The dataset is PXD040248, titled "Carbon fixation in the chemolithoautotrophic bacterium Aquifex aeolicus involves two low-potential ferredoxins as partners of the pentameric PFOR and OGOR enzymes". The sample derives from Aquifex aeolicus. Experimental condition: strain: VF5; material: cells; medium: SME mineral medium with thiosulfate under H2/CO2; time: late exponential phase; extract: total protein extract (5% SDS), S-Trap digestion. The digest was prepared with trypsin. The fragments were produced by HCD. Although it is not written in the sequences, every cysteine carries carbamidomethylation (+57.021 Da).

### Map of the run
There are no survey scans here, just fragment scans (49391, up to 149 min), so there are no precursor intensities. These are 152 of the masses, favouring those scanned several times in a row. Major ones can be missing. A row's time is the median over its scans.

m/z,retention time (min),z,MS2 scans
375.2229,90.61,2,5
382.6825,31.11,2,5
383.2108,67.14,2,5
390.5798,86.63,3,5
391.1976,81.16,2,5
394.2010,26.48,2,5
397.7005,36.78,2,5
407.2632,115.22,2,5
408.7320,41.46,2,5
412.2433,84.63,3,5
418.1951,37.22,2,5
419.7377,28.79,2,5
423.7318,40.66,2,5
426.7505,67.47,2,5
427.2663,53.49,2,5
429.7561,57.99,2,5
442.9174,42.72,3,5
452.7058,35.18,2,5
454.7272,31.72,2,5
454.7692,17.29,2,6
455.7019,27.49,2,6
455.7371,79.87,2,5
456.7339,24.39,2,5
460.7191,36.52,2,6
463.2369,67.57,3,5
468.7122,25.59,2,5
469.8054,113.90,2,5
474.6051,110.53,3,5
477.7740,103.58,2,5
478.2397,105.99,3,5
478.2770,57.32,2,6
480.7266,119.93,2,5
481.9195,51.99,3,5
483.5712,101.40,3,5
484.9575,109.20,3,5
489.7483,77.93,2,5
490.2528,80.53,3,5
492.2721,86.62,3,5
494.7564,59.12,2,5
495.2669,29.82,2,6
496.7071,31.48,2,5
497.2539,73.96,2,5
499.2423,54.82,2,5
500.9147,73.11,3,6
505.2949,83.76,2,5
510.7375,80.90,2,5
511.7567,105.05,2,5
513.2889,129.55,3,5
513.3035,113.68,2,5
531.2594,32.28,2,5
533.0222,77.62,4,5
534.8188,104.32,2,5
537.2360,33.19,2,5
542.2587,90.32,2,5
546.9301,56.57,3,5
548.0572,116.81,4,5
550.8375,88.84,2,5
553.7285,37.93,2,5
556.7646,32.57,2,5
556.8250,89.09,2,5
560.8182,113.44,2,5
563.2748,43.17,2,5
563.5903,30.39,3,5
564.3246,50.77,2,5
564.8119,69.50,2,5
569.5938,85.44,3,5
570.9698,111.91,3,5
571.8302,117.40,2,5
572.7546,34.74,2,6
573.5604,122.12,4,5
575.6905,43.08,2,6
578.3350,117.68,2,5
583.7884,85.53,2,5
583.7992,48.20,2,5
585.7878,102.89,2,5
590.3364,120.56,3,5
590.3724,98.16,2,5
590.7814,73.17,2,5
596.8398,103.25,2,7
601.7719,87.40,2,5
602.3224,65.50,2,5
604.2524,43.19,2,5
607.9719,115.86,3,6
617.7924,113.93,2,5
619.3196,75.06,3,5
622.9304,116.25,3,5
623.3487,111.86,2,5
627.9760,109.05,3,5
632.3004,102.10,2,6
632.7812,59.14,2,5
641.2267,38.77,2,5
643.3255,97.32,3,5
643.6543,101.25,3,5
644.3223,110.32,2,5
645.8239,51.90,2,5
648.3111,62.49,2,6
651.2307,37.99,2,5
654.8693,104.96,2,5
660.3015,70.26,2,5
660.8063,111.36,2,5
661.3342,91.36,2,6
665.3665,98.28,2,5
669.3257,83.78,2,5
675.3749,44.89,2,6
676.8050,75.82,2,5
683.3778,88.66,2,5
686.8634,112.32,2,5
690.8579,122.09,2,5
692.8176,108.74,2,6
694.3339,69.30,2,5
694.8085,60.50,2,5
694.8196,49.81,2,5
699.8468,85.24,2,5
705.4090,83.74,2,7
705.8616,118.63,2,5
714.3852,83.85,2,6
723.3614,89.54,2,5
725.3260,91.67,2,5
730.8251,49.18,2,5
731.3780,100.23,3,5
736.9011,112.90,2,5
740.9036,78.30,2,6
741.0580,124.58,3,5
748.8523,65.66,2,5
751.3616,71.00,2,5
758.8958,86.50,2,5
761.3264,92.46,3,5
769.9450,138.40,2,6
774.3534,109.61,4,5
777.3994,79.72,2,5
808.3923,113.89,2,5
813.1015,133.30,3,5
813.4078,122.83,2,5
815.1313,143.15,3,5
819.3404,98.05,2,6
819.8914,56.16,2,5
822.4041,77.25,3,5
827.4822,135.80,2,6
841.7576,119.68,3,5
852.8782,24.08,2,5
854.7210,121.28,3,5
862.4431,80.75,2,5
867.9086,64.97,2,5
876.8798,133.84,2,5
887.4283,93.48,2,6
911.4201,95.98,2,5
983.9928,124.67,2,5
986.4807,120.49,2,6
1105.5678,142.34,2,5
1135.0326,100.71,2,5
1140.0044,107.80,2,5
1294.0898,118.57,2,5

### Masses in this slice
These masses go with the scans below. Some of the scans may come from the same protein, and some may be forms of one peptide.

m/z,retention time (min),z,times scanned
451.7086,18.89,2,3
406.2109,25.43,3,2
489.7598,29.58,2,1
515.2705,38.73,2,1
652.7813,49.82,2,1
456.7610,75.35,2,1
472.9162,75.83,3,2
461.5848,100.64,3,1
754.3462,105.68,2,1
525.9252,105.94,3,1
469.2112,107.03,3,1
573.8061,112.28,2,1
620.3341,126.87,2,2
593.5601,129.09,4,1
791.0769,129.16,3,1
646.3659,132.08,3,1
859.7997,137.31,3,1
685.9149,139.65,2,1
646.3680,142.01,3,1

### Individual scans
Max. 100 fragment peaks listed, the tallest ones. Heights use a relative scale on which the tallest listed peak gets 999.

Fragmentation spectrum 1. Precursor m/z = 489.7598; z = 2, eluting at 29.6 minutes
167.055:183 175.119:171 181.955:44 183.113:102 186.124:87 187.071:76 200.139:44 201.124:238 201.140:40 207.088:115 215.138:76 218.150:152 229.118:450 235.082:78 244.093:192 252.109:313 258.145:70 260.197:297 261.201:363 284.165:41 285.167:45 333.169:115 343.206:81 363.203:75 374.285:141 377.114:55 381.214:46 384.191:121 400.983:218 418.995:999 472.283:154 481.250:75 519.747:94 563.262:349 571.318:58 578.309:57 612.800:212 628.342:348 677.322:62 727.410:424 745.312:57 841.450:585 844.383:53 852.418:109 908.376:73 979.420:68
Ions assigned: 841.450 y8, 727.410 y7, 628.342 y6, 252.109 b2, 175.119 y1, 384.191 y3-NH3, 333.169 b3-H2O, 235.082 b2-NH3, 481.250 parent-NH3(2+), 571.318 y5, 578.309 b6
Call: HNVGGLPER - very high, 99%
Source protein: GMP synthase [glutamine-hydrolyzing] (guaA, O66601)

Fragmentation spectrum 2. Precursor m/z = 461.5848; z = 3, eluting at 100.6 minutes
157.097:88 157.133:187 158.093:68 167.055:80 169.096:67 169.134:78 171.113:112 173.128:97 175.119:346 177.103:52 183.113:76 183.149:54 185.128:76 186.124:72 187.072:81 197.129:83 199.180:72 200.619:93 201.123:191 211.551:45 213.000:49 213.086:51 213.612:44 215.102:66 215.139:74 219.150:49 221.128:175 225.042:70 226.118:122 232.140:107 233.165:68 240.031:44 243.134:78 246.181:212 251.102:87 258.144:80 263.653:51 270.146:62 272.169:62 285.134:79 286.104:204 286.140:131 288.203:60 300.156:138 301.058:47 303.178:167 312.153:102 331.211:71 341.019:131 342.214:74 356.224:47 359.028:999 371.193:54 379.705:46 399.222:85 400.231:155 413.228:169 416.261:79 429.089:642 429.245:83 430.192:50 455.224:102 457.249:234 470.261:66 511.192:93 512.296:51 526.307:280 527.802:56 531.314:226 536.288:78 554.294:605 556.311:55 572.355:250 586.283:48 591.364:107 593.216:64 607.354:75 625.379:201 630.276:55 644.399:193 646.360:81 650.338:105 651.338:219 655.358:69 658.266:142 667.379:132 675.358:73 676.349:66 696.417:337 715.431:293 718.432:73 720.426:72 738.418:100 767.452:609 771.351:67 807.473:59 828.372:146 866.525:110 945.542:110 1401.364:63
Ions assigned: 767.452 y7, 175.119 y1, 696.417 y6, 526.307 y4, 625.379 y5, 413.228 y3, 866.525 y8, 186.124 a3, 158.093 y1-NH3, 527.802 y10(2+)
Call: GGVDSTVAAVLTHR - very high, 99%
Source protein: GMP synthase [glutamine-hydrolyzing] (guaA, O66601)

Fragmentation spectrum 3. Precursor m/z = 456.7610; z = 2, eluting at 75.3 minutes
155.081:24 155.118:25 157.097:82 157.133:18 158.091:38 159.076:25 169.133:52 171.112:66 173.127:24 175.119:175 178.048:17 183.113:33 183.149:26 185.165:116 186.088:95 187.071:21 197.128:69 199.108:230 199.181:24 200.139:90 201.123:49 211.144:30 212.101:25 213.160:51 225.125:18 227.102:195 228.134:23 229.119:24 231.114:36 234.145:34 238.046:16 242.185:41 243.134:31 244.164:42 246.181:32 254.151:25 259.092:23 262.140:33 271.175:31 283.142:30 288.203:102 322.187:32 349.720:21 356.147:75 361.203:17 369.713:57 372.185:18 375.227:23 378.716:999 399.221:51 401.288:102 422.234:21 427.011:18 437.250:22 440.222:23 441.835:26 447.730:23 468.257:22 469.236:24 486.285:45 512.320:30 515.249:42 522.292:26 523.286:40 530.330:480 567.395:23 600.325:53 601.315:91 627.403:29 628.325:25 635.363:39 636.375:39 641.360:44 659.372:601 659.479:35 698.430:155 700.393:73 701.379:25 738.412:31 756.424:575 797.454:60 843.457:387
Ions assigned: 378.716 y6(2+), 659.372 y5, 756.424 y6, 530.330 y4, 199.108 internal PE-CO, 227.102 internal PE, 175.119 y1, 401.288 y3, 288.203 y2, 157.097 b2, 356.147 internal PEE, 197.128 internal VP, 369.713 y6-H2O(2+), 169.133 internal VP-CO, 641.360 y5-H2O, 158.091 y1-NH3, 271.175 y2-NH3, 243.134 internal EI, 512.320 y4-H2O, 254.151 b3, 259.092 internal EE, 225.125 internal EI-H2O
Call: GVPEEILR - very high, 99%
Source protein: GMP synthase [glutamine-hydrolyzing] (guaA, O66601)

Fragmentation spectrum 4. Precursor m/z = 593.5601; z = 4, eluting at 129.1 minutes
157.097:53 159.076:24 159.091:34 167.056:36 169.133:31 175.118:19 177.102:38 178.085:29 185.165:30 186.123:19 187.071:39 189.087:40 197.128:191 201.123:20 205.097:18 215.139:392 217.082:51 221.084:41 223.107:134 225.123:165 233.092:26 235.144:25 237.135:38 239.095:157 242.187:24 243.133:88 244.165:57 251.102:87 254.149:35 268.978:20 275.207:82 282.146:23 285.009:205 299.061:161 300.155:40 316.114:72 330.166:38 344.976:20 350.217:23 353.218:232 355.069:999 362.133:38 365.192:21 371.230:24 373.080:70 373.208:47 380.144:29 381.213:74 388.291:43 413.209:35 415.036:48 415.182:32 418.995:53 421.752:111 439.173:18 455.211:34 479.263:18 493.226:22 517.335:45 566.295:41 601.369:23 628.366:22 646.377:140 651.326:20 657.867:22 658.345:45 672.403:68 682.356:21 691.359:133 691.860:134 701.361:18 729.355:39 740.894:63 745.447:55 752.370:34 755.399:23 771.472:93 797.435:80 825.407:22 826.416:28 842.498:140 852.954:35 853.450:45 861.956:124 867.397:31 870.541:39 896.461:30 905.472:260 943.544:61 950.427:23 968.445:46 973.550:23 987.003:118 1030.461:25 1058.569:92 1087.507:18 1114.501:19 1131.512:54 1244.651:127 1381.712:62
Ions assigned: 215.139 a2, 905.472 y15(2+), 353.218 internal EIK-H2O, 225.123 b2-H2O, 842.498 y7, 646.377 y5, 691.860 y11(2+) 13C, 691.359 y11(2+), 1244.651 y10, 861.956 y14(2+), 987.003 y16(2+), 421.752 y7(2+), 1058.569 y9, 243.133 b2, 275.207 y2, 797.435 y13(2+), 381.213 b4-H2O, 740.894 y12(2+), 1381.712 y11, 943.544 y8, 745.447 y6, 853.450 y14-NH3(2+), 517.335 y4, 388.291 y3, 300.155 b3, 362.133 internal YSE-H2O, 330.166 internal SEI, 852.954 y14-H2O(2+), 159.091 imm. W, 455.211 internal PVEE, 896.461 y15-H2O(2+), 380.144 internal YSE, 371.230 internal EIK, 350.217 internal IVH, 282.146 b3-H2O, 628.366 y5-H2O, 493.226 internal YSEI, 682.356 y11-H2O(2+), 479.263 internal EIVH, 439.173 internal HWD
Call: ELGVYSEIVHWDTPVEEIKK - very high, 99%
Source protein: GMP synthase [glutamine-hydrolyzing] (guaA, O66601)

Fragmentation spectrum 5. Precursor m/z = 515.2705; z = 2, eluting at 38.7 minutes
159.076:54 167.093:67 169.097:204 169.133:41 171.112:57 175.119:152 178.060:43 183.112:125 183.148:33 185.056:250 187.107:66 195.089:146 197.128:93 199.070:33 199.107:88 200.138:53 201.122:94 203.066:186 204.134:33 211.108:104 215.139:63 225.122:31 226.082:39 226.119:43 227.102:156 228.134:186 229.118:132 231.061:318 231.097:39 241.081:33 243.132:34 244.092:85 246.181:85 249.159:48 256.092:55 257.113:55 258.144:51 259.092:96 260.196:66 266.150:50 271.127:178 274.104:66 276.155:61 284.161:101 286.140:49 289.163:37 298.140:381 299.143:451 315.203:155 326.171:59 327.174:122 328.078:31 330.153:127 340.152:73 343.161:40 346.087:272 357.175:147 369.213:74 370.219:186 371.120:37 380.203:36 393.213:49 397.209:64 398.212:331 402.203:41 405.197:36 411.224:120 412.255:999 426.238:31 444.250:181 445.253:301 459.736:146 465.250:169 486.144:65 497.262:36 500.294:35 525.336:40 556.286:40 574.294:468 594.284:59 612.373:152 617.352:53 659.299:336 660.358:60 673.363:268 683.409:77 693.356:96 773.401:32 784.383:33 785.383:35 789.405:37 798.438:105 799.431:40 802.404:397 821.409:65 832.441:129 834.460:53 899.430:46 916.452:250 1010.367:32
Ions assigned: 574.294 y5, 802.404 y7, 445.253 y4, 673.363 y6, 916.452 y8, 228.134 b2, 370.219 y3-H2O, 175.119 y1, 357.175 b3, 211.108 b2-NH3, 340.152 b3-NH3, 200.138 a2, 286.140 internal VEG, 899.430 y8-NH3, 343.161 internal NEV, 556.286 y5-H2O, 289.163 y2, 785.383 y7-NH3
Call: INEVEGVNR - very high, 99%
Source protein: GMP synthase [glutamine-hydrolyzing] (guaA, O66601)

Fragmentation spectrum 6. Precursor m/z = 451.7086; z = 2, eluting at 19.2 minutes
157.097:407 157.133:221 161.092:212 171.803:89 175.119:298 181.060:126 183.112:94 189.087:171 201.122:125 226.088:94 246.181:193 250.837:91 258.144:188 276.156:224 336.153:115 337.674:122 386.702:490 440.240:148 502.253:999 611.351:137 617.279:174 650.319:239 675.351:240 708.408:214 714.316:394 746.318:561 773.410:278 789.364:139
Ions assigned: 502.253 y4, 746.318 y6, 157.097 b2, 276.156 y2, 258.144 a3, 617.279 y5
Call: GVEDPEEK - very high, 99%
Source protein: GMP synthase [glutamine-hydrolyzing] (guaA, O66601)

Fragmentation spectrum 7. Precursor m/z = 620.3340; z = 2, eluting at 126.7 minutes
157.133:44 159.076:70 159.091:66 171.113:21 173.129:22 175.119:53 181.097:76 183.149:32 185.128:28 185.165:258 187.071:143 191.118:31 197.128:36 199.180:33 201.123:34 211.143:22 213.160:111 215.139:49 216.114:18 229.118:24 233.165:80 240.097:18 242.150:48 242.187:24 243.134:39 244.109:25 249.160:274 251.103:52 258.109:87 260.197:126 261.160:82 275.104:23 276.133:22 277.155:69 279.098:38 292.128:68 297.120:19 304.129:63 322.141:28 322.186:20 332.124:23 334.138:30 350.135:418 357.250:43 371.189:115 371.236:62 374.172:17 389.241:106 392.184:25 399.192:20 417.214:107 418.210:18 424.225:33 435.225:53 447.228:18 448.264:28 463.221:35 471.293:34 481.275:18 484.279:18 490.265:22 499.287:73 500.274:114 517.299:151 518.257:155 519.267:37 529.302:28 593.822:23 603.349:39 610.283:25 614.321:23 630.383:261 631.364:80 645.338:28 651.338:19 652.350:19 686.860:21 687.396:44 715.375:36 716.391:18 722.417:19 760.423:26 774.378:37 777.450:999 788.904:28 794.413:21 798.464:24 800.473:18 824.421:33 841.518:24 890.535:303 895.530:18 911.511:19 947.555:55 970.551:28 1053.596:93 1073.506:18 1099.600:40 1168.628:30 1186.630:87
Ions assigned: 777.450 y6, 350.135 b3, 890.535 y7, 249.160 internal YI-CO, 630.383 y5, 518.257 internal FIQE, 517.299 y4, 187.071 b2, 260.197 y2, 500.274 y4-NH3, 389.241 y3, 1053.596 y8, 258.109 internal QE, 261.160 internal IF, 233.165 internal IF-CO, 499.287 y4-H2O, 159.076 a2, 277.155 internal YI, 435.225 a4, 251.103 internal DY-CO, 215.139 internal EL-CO, 242.150 internal IQ, 243.134 internal EL, 279.098 internal DY, 463.221 b4, 424.225 internal YIF, 1168.628 y9, 322.141 a3, 760.423 y6-NH3, 392.184 internal DYI, 610.283 b5, 242.187 y2-H2O, 332.124 b3-H2O, 240.097 internal QE-H2O, 484.279 internal IQEL
Call: ADYIFIQELK - very high, 99%
Source protein: GMP synthase [glutamine-hydrolyzing] (guaA, O66601)
Another precursor seems to contribute: LVAFGWSEEEIKNPIK (3+), giving 213.160 b2, 357.250 y3, 471.293 y4, 841.518 y7, 970.551 y8, 1099.600 y9, 1186.630 y10

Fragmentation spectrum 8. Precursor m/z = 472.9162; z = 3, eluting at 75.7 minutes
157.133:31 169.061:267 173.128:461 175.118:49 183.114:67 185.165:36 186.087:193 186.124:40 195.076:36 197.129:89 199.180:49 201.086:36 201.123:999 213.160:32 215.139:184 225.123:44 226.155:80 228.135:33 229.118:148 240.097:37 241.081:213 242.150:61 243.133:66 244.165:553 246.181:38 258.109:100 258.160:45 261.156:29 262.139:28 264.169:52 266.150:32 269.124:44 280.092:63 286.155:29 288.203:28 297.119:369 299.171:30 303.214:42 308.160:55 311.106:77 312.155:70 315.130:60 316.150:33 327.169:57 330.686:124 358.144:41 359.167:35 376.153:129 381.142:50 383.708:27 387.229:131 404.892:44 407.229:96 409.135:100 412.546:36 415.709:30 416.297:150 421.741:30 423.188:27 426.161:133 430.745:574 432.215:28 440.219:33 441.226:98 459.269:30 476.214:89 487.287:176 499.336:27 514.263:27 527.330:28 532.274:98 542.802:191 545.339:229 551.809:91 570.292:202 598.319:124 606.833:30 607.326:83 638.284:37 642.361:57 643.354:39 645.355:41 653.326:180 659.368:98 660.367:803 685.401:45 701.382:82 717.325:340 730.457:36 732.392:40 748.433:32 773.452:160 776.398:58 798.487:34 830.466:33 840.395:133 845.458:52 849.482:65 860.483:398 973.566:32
Ions assigned: none
Call: no confident match

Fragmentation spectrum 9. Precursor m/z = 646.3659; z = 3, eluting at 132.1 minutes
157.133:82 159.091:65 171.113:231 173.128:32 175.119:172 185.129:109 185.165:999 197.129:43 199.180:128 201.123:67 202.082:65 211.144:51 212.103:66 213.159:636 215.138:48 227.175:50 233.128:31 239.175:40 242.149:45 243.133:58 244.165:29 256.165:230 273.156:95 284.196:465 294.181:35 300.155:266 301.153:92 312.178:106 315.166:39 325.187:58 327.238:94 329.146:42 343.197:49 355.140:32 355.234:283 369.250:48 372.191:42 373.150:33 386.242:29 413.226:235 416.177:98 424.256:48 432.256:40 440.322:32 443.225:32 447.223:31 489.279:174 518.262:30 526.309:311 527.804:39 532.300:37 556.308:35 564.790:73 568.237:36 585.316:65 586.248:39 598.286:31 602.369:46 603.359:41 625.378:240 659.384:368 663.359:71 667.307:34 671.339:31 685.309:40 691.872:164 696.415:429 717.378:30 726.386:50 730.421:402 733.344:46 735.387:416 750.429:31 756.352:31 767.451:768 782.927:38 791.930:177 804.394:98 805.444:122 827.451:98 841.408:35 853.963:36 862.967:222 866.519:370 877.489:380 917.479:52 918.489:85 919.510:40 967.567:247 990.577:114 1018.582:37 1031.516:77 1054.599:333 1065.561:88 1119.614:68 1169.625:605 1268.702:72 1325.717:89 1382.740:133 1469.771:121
Against scan 2, this peptide measures about 554.34 Da heavier. Recurring here: that scan's y1, y3, y4, y5, y6, y7, y8 and y10(2+).
Ions assigned: 185.165 a2, 767.451 y7, 213.159 b2, 1169.625 y11, 284.196 b3, 696.415 y6, 735.387 y15(2+), 866.519 y8, 1054.599 y10, 526.309 y4, 355.234 b4, 967.567 y9, 625.378 y5, 413.226 y3, 171.113 internal VA, 256.165 internal IAA, 862.967 y18(2+), 791.930 y16(2+), 175.119 y1, 691.872 y14(2+), 1382.740 y14, 1469.771 y15, 185.129 internal IA, 312.178 y2, 827.451 y17(2+), 327.238 a4, 301.153 internal SGGV, 1325.717 y13, 157.133 internal IA-CO, 1268.702 y12, 663.359 y13(2+), 201.123 internal LS, 202.082 internal SGG, 585.316 y11(2+), 726.386 y15-H2O(2+), 343.197 internal AALS, 369.250 internal IAAL, 215.138 internal LT, 242.149 internal VAA, 197.129 internal LT-H2O, 329.146 internal GGVD, 919.510 y19(2+), 527.804 y10(2+), 315.166 internal LSGG, 782.927 y16-H2O(2+), 853.963 y18-H2O(2+), 173.128 internal LS-CO, 750.429 y7-NH3
Call: VIAALSGGVDSTVAAVLTHR - very high, 99%
Source protein: GMP synthase [glutamine-hydrolyzing] (guaA, O66601)

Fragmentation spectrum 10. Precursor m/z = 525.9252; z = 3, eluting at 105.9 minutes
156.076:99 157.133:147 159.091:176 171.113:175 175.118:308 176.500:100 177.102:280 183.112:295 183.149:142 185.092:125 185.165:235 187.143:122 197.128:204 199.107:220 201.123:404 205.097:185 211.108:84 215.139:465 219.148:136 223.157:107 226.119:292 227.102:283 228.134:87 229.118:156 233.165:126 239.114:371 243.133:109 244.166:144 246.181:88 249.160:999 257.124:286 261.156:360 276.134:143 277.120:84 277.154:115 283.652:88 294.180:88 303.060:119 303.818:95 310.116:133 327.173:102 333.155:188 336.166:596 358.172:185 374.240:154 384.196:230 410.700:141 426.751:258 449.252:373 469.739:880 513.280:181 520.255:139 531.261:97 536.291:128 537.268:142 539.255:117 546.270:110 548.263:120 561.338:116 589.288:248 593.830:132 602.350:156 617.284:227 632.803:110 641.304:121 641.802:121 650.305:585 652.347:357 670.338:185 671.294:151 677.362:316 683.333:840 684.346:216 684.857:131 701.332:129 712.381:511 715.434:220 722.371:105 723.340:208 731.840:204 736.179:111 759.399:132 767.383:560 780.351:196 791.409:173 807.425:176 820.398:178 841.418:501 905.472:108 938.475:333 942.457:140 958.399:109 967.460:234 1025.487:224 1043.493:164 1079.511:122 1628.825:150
Ions assigned: 249.160 a2, 683.333 y6, 650.305 y11(2+), 239.114 y2-H2O, 257.124 y2, 967.460 y8, 731.840 y12(2+), 333.155 internal GFQ, 358.172 y3, 820.398 y7, 410.700 y7(2+), 641.304 y11-H2O(2+), 641.802 y11-H2O(2+) 13C, 548.263 y9(2+), 539.255 y9-H2O(2+), 277.154 b2
Call: IYGFQFHPEVTHT - very high, 99%
Source protein: GMP synthase [glutamine-hydrolyzing] (guaA, O66601)

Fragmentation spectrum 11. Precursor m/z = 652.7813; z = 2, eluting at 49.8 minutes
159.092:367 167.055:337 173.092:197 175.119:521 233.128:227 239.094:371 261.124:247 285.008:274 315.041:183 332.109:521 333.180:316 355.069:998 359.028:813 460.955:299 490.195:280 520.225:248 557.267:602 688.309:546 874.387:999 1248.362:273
Ions assigned: 874.387 y7, 557.267 y5, 688.309 y6, 332.109 b3, 159.092 imm. W, 333.180 y3
Call: ESDVWMSHADK - very high, 99%
Source protein: GMP synthase [glutamine-hydrolyzing] (guaA, O66601)

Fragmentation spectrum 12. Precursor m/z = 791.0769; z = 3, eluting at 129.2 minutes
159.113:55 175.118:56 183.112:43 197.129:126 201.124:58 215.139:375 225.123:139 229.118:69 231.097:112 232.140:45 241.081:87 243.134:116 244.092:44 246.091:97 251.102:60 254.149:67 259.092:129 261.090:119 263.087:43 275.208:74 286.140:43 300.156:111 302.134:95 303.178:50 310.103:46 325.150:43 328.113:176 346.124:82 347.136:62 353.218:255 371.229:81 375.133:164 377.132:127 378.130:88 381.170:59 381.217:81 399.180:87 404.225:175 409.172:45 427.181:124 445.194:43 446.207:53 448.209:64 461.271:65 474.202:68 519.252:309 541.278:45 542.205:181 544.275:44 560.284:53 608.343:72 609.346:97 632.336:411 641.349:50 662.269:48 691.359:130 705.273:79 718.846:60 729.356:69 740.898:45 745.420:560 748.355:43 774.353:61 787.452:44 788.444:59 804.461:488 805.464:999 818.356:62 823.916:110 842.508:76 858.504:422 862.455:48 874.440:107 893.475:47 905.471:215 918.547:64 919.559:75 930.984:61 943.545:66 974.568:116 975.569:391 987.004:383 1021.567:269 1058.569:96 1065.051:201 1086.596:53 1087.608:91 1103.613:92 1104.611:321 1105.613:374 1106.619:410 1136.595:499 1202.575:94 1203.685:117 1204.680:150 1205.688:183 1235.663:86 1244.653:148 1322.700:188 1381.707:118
Same neutral mass as scan 4, in a different charge state and at about the same time. The peaks in common include scan 4's y8, y9, y10, y11, y11(2+), y12(2+), y15(2+) and y16(2+).
Ions assigned: 987.004 y16(2+), 215.139 a2, 905.471 y15(2+), 1065.051 y18(2+), 1244.653 y10, 225.123 b2-H2O, 691.359 y11(2+), 1381.707 y11, 243.134 b2, 300.156 b3, 1058.569 y9, 381.217 b4-H2O, 275.208 y2, 943.545 y8, 740.898 y12(2+), 544.275 b5-H2O
Call: ELGVYSEIVHWDTPVEEIKK - very high, 99%
Source protein: GMP synthase [glutamine-hydrolyzing] (guaA, O66601)
Another precursor seems to contribute: EESVDYLLLDTAGR (2+), giving 175.118 y1, 232.140 y2, 259.092 b2, 303.178 y3, 346.124 b3, 404.225 y4, 445.194 b4, 519.252 y5, 632.336 y6, 745.420 y7, 858.504 y8, 1021.567 y9, 1136.595 y10, 1235.663 y11, 1322.700 y12

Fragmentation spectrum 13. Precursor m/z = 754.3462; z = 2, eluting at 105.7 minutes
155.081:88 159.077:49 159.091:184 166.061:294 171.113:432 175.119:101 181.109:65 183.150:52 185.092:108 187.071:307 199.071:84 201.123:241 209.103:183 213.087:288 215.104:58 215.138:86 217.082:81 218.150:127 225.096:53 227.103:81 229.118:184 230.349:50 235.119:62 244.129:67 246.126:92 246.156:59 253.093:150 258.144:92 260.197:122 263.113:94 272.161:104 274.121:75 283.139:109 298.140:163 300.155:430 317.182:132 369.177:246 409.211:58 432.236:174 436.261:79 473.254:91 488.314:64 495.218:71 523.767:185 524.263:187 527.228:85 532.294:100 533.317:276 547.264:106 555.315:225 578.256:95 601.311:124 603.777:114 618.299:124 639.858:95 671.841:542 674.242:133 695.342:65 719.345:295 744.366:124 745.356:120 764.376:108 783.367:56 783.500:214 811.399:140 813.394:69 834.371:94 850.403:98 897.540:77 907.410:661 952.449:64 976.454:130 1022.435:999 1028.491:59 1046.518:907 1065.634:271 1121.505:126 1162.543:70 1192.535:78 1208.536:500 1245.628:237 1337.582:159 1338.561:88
Ions assigned: 1022.435 y9, 907.410 y8, 1208.536 y11, 171.113 b2, 300.155 b3, 719.345 y6, 369.177 b4-H2O, 159.091 imm. W, 432.236 y3, 1337.582 y12, 1121.505 y10, 618.299 y5, 547.264 y4, 272.161 a3, 175.119 y1, 246.156 y2
Call: AVESVDGMTADWAR - very high, 99%
Source protein: GMP synthase [glutamine-hydrolyzing] (guaA, O66601)

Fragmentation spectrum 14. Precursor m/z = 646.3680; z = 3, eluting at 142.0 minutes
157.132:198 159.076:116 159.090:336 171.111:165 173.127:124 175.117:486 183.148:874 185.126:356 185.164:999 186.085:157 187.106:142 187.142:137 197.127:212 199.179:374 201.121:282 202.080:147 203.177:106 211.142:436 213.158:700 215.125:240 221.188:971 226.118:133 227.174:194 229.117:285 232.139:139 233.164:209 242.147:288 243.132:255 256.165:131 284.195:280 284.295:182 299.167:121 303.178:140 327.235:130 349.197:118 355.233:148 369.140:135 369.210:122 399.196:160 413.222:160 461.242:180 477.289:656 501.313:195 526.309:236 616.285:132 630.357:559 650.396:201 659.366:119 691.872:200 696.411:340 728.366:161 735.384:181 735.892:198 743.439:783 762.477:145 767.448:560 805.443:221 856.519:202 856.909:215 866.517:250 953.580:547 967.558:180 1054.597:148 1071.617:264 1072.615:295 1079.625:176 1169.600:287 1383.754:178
Same precursor as scan 9, but 10 min later. The peaks in common include scan 9's y4, y6, y7, y8, y9, y10, y14(2+) and y15(2+).
Ions assigned: 185.164 a2, 213.158 b2, 767.448 y7, 175.117 y1, 696.411 y6, 242.147 internal VAA, 284.195 b3, 866.517 y8, 526.309 y4, 691.872 y14(2+), 735.384 y15(2+), 967.558 y9, 413.222 y3, 355.233 b4, 1054.597 y10, 202.080 internal SGG, 256.165 internal IAA, 327.235 a4
Call: VIAALSGGVDSTVAAVLTHR - very high, 99%
Source protein: GMP synthase [glutamine-hydrolyzing] (guaA, O66601)

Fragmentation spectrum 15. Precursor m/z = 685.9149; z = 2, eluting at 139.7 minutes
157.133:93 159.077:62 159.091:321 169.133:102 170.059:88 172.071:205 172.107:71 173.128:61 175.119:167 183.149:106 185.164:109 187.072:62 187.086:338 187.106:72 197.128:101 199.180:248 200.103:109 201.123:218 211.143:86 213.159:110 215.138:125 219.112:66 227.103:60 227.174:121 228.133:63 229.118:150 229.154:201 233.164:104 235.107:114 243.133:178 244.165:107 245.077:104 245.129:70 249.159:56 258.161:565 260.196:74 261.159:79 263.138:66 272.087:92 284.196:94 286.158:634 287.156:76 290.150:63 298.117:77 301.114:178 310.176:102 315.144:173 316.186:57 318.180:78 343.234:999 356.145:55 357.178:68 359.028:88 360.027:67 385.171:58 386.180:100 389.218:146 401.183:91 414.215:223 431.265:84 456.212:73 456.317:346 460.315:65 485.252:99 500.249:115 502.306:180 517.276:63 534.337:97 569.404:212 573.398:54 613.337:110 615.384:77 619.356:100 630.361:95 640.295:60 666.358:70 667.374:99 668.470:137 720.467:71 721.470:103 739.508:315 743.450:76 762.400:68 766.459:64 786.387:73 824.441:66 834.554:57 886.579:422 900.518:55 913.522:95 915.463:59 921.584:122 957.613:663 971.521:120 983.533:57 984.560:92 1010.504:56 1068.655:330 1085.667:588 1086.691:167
Ions assigned: 343.234 y3, 957.613 y9, 286.158 b2, 1085.667 y10, 258.161 a2, 886.579 y8, 456.317 y4, 1068.655 y10-NH3, 159.091 imm. W, 739.508 y7, 199.180 internal LL-CO, 414.215 b3, 569.404 y5, 229.154 y2-NH3, 315.144 internal WQ, 389.218 internal AFAV, 668.470 y6, 227.174 internal LL, 213.159 internal VL, 185.164 internal VL-CO, 200.103 internal QA, 183.149 internal LP-CO, 169.133 internal PV-CO, 197.128 internal PV, 386.180 internal WQA, 485.252 b4, 284.196 internal AVL, 211.143 internal LP, 431.265 internal FAVL, 318.180 internal FAV, 172.107 internal QA-CO, 219.112 internal AF, 290.150 internal AFA
Call: VWQAFAVLLPVK - very high, 99%
Source protein: GMP synthase [glutamine-hydrolyzing] (guaA, O66601)
Another precursor seems to contribute: NGEFSIFLTVIK (2+), giving 172.071 b2, 260.196 y2, 301.114 b3, 460.315 y4, 573.398 y5, 720.467 y6

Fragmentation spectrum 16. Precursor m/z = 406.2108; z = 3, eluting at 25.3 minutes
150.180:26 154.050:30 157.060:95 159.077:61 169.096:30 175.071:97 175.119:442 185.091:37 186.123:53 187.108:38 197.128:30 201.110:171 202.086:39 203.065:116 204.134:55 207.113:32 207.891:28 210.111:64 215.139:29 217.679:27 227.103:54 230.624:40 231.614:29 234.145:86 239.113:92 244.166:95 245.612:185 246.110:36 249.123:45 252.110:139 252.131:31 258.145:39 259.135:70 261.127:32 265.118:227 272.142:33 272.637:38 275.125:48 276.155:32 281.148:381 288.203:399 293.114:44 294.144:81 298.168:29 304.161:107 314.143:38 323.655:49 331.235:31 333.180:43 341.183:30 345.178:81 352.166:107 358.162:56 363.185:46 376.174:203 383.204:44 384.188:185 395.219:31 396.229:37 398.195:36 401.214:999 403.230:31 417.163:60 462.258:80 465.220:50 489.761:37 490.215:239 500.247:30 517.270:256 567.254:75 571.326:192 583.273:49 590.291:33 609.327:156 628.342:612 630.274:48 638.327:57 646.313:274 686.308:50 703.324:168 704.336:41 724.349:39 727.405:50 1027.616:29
Against scan 1, this peptide measures about 238.11 Da heavier. The peaks in common include scan 1's y1, y5, y6 and y7. Shifted by that mass: that scan's b2 to 490.215 (b4 here).
Ions assigned: 401.214 y3, 628.342 y6, 175.119 y1, 646.313 b6, 490.215 b4, 376.174 b3, 571.326 y5, 245.612 b4(2+), 384.188 y3-NH3, 201.110 y3(2+), 703.324 b7, 252.110 internal HN, 352.166 b7(2+), 304.161 y2, 239.113 b2, 358.162 b3-H2O, 227.103 internal PE, 686.308 b7-NH3, 727.405 y7, 323.655 b6(2+), 275.125 internal HH, 383.204 y3-H2O, 489.761 y9(2+)
Call: THHNVGGLPER - very high, 99%
Source protein: GMP synthase [glutamine-hydrolyzing] (guaA, O66601)

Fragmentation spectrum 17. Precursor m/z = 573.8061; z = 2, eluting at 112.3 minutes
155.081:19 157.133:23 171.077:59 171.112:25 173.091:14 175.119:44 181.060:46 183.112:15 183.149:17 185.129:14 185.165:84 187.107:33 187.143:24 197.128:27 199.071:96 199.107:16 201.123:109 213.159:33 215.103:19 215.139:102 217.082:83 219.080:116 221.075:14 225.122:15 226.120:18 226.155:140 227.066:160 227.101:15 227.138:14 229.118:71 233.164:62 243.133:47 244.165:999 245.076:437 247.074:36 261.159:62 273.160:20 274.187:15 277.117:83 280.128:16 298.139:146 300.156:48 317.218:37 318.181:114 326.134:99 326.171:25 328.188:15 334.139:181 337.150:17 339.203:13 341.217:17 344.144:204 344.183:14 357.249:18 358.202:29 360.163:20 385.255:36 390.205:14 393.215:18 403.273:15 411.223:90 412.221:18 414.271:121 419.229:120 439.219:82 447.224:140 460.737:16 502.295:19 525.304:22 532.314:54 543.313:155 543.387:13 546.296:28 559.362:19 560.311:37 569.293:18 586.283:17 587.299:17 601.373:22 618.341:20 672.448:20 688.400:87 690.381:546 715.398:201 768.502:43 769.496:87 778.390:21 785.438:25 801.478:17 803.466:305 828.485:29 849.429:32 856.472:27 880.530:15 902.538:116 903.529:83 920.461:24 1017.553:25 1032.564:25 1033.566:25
Ions assigned: 244.165 y2, 690.381 y6, 245.076 b2, 803.466 y7, 344.144 b3, 334.139 internal FEG, 227.066 b2-H2O, 543.313 y5, 447.224 internal IFEG, 226.155 y2-H2O, 414.271 y4, 902.538 y8, 326.134 b3-H2O, 185.165 internal VI-CO, 277.117 internal FE, 217.082 a2, 439.219 b4-H2O, 233.164 internal IF-CO, 261.159 internal IF, 300.156 internal EGI, 187.107 internal DV-CO, 213.159 internal VI, 1017.553 y9, 525.304 y5-H2O, 215.103 internal DV, 357.249 y3, 586.283 b5-H2O, 328.188 internal DVI, 227.138 y2-NH3, 390.205 internal IFE
Call: EDVIFEGIPK - very high, 99%
Source protein: GMP synthase [glutamine-hydrolyzing] (guaA, O66601)
Another precursor seems to contribute: LGFLPGTIAEK (2+), giving 171.112 b2, 318.181 b3, 618.341 y6, 715.398 y7, 828.485 y8, 1032.564 y10

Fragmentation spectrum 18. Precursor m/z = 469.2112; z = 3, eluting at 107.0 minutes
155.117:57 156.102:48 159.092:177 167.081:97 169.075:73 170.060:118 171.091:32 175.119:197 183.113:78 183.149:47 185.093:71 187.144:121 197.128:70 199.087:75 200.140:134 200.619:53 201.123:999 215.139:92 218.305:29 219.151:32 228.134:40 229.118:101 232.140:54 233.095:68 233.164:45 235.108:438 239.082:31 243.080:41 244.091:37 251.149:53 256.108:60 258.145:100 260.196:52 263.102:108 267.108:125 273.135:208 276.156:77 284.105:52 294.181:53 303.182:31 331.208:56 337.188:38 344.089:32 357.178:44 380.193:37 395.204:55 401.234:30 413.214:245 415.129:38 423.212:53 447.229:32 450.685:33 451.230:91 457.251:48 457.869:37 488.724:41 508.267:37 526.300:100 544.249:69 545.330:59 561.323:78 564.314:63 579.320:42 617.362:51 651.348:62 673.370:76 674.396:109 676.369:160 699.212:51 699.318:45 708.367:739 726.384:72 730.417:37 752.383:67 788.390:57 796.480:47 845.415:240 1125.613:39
Ions assigned: 413.214 y3, 845.415 y7, 273.135 a2, 159.092 imm. W, 258.145 y2-H2O, 526.300 y4, 276.156 y2, 673.370 y5, 544.249 y9-H2O(2+), 788.390 y6, 395.204 y3-H2O, 423.212 y7(2+), 284.105 b2-NH3, 337.188 y5(2+), 380.193 internal IHE
Call: NWEMGDFIHEK - very high, 99%
Source protein: GMP synthase [glutamine-hydrolyzing] (guaA, O66601)

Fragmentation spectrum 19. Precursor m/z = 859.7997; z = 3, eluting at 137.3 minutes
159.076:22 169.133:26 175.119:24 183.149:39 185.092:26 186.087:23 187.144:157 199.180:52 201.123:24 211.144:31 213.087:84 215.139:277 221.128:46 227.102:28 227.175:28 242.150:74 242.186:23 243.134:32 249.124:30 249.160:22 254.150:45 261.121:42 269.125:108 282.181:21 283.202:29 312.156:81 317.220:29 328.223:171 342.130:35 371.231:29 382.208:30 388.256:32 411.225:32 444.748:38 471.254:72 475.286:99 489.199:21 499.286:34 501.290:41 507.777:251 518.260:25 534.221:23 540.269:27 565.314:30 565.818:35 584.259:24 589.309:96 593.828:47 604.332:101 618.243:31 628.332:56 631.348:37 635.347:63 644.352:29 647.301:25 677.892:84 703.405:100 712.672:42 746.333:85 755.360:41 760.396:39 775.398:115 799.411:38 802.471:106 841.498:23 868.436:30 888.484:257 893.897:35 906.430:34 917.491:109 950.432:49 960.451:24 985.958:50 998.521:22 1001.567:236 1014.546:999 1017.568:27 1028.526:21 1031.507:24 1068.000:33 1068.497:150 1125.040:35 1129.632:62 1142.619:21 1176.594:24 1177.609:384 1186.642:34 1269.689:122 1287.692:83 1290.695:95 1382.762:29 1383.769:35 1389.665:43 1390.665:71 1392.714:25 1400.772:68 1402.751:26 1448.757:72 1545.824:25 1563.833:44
Ions assigned: 1014.546 y10, 1177.609 y11, 215.139 internal TL, 888.484 b8, 507.777 y10(2+), 1001.567 b9, 187.144 internal TL-CO, 1269.689 b12-H2O, 775.398 b7, 917.491 y9, 802.471 y8, 604.332 y6, 703.405 y7, 475.286 y5, 589.309 y11(2+), 1290.695 y12, 213.087 internal PD, 1287.692 b12, 312.156 internal PDV, 242.150 internal LQ, 1448.757 y14, 1400.772 b13, 635.347 b12-H2O(2+), 1129.632 b10, 628.332 b6, 199.180 internal LL-CO, 593.828 b11(2+), 1563.833 b14, 501.290 b9(2+), 444.748 b8(2+), 1383.769 b13-NH3, 565.818 b10(2+) 13C, 499.286 b5, 1186.642 b11, 243.134 internal IE, 411.225 b4-NH3, 388.256 y4, 565.314 b10(2+), 317.220 y3, 371.231 b3, 644.352 b12(2+), 1382.762 b13-H2O, 227.175 internal LL, 540.269 internal PDVVE, 185.092 internal PD-CO, 1545.824 b14-H2O, 186.087 internal QG, 242.186 b2, 159.076 internal GT
Call: KIEGAEFLLQGTLYPDVVESAGIK - very high, 99%
Source protein: GMP synthase [glutamine-hydrolyzing] (guaA, O66601)

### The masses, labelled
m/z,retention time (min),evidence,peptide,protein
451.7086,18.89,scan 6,GVEDPEEK,guaA
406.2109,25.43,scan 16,THHNVGGLPER,guaA
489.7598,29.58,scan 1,HNVGGLPER,guaA
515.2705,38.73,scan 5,INEVEGVNR,guaA
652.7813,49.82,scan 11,ESDVWMSHADK,guaA
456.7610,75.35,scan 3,GVPEEILR,guaA
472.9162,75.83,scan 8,no label,-
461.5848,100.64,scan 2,GGVDSTVAAVLTHR,guaA
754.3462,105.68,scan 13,AVESVDGMTADWAR,guaA
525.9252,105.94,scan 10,IYGFQFHPEVTHT,guaA
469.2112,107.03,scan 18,NWEMGDFIHEK,guaA
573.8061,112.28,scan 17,EDVIFEGIPK,guaA
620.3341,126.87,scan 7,ADYIFIQELK,guaA
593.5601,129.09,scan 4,ELGVYSEIVHWDTPVEEIKK,guaA
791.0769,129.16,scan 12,ELGVYSEIVHWDTPVEEIKK,guaA
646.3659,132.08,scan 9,VIAALSGGVDSTVAAVLTHR,guaA
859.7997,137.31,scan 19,KIEGAEFLLQGTLYPDVVESAGIK,guaA
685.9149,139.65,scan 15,VWQAFAVLLPVK,guaA
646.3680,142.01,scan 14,VIAALSGGVDSTVAAVLTHR,guaA

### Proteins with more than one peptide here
- Scans 1, 2, 3, 4, 5, 6, 7, 9, 10, 11, 12, 13, 14, 15, 16, 17, 18 and 19: 16 peptides of GMP synthase [glutamine-hydrolyzing] (guaA, O66601). These scans cover residues 25-44, 114-134, 163-175, 195-205, 218-237, 287-294, 312-335, 342-352, 377-384, 412-421, 429-440, 459-472 and 486-494 of its 510 residues.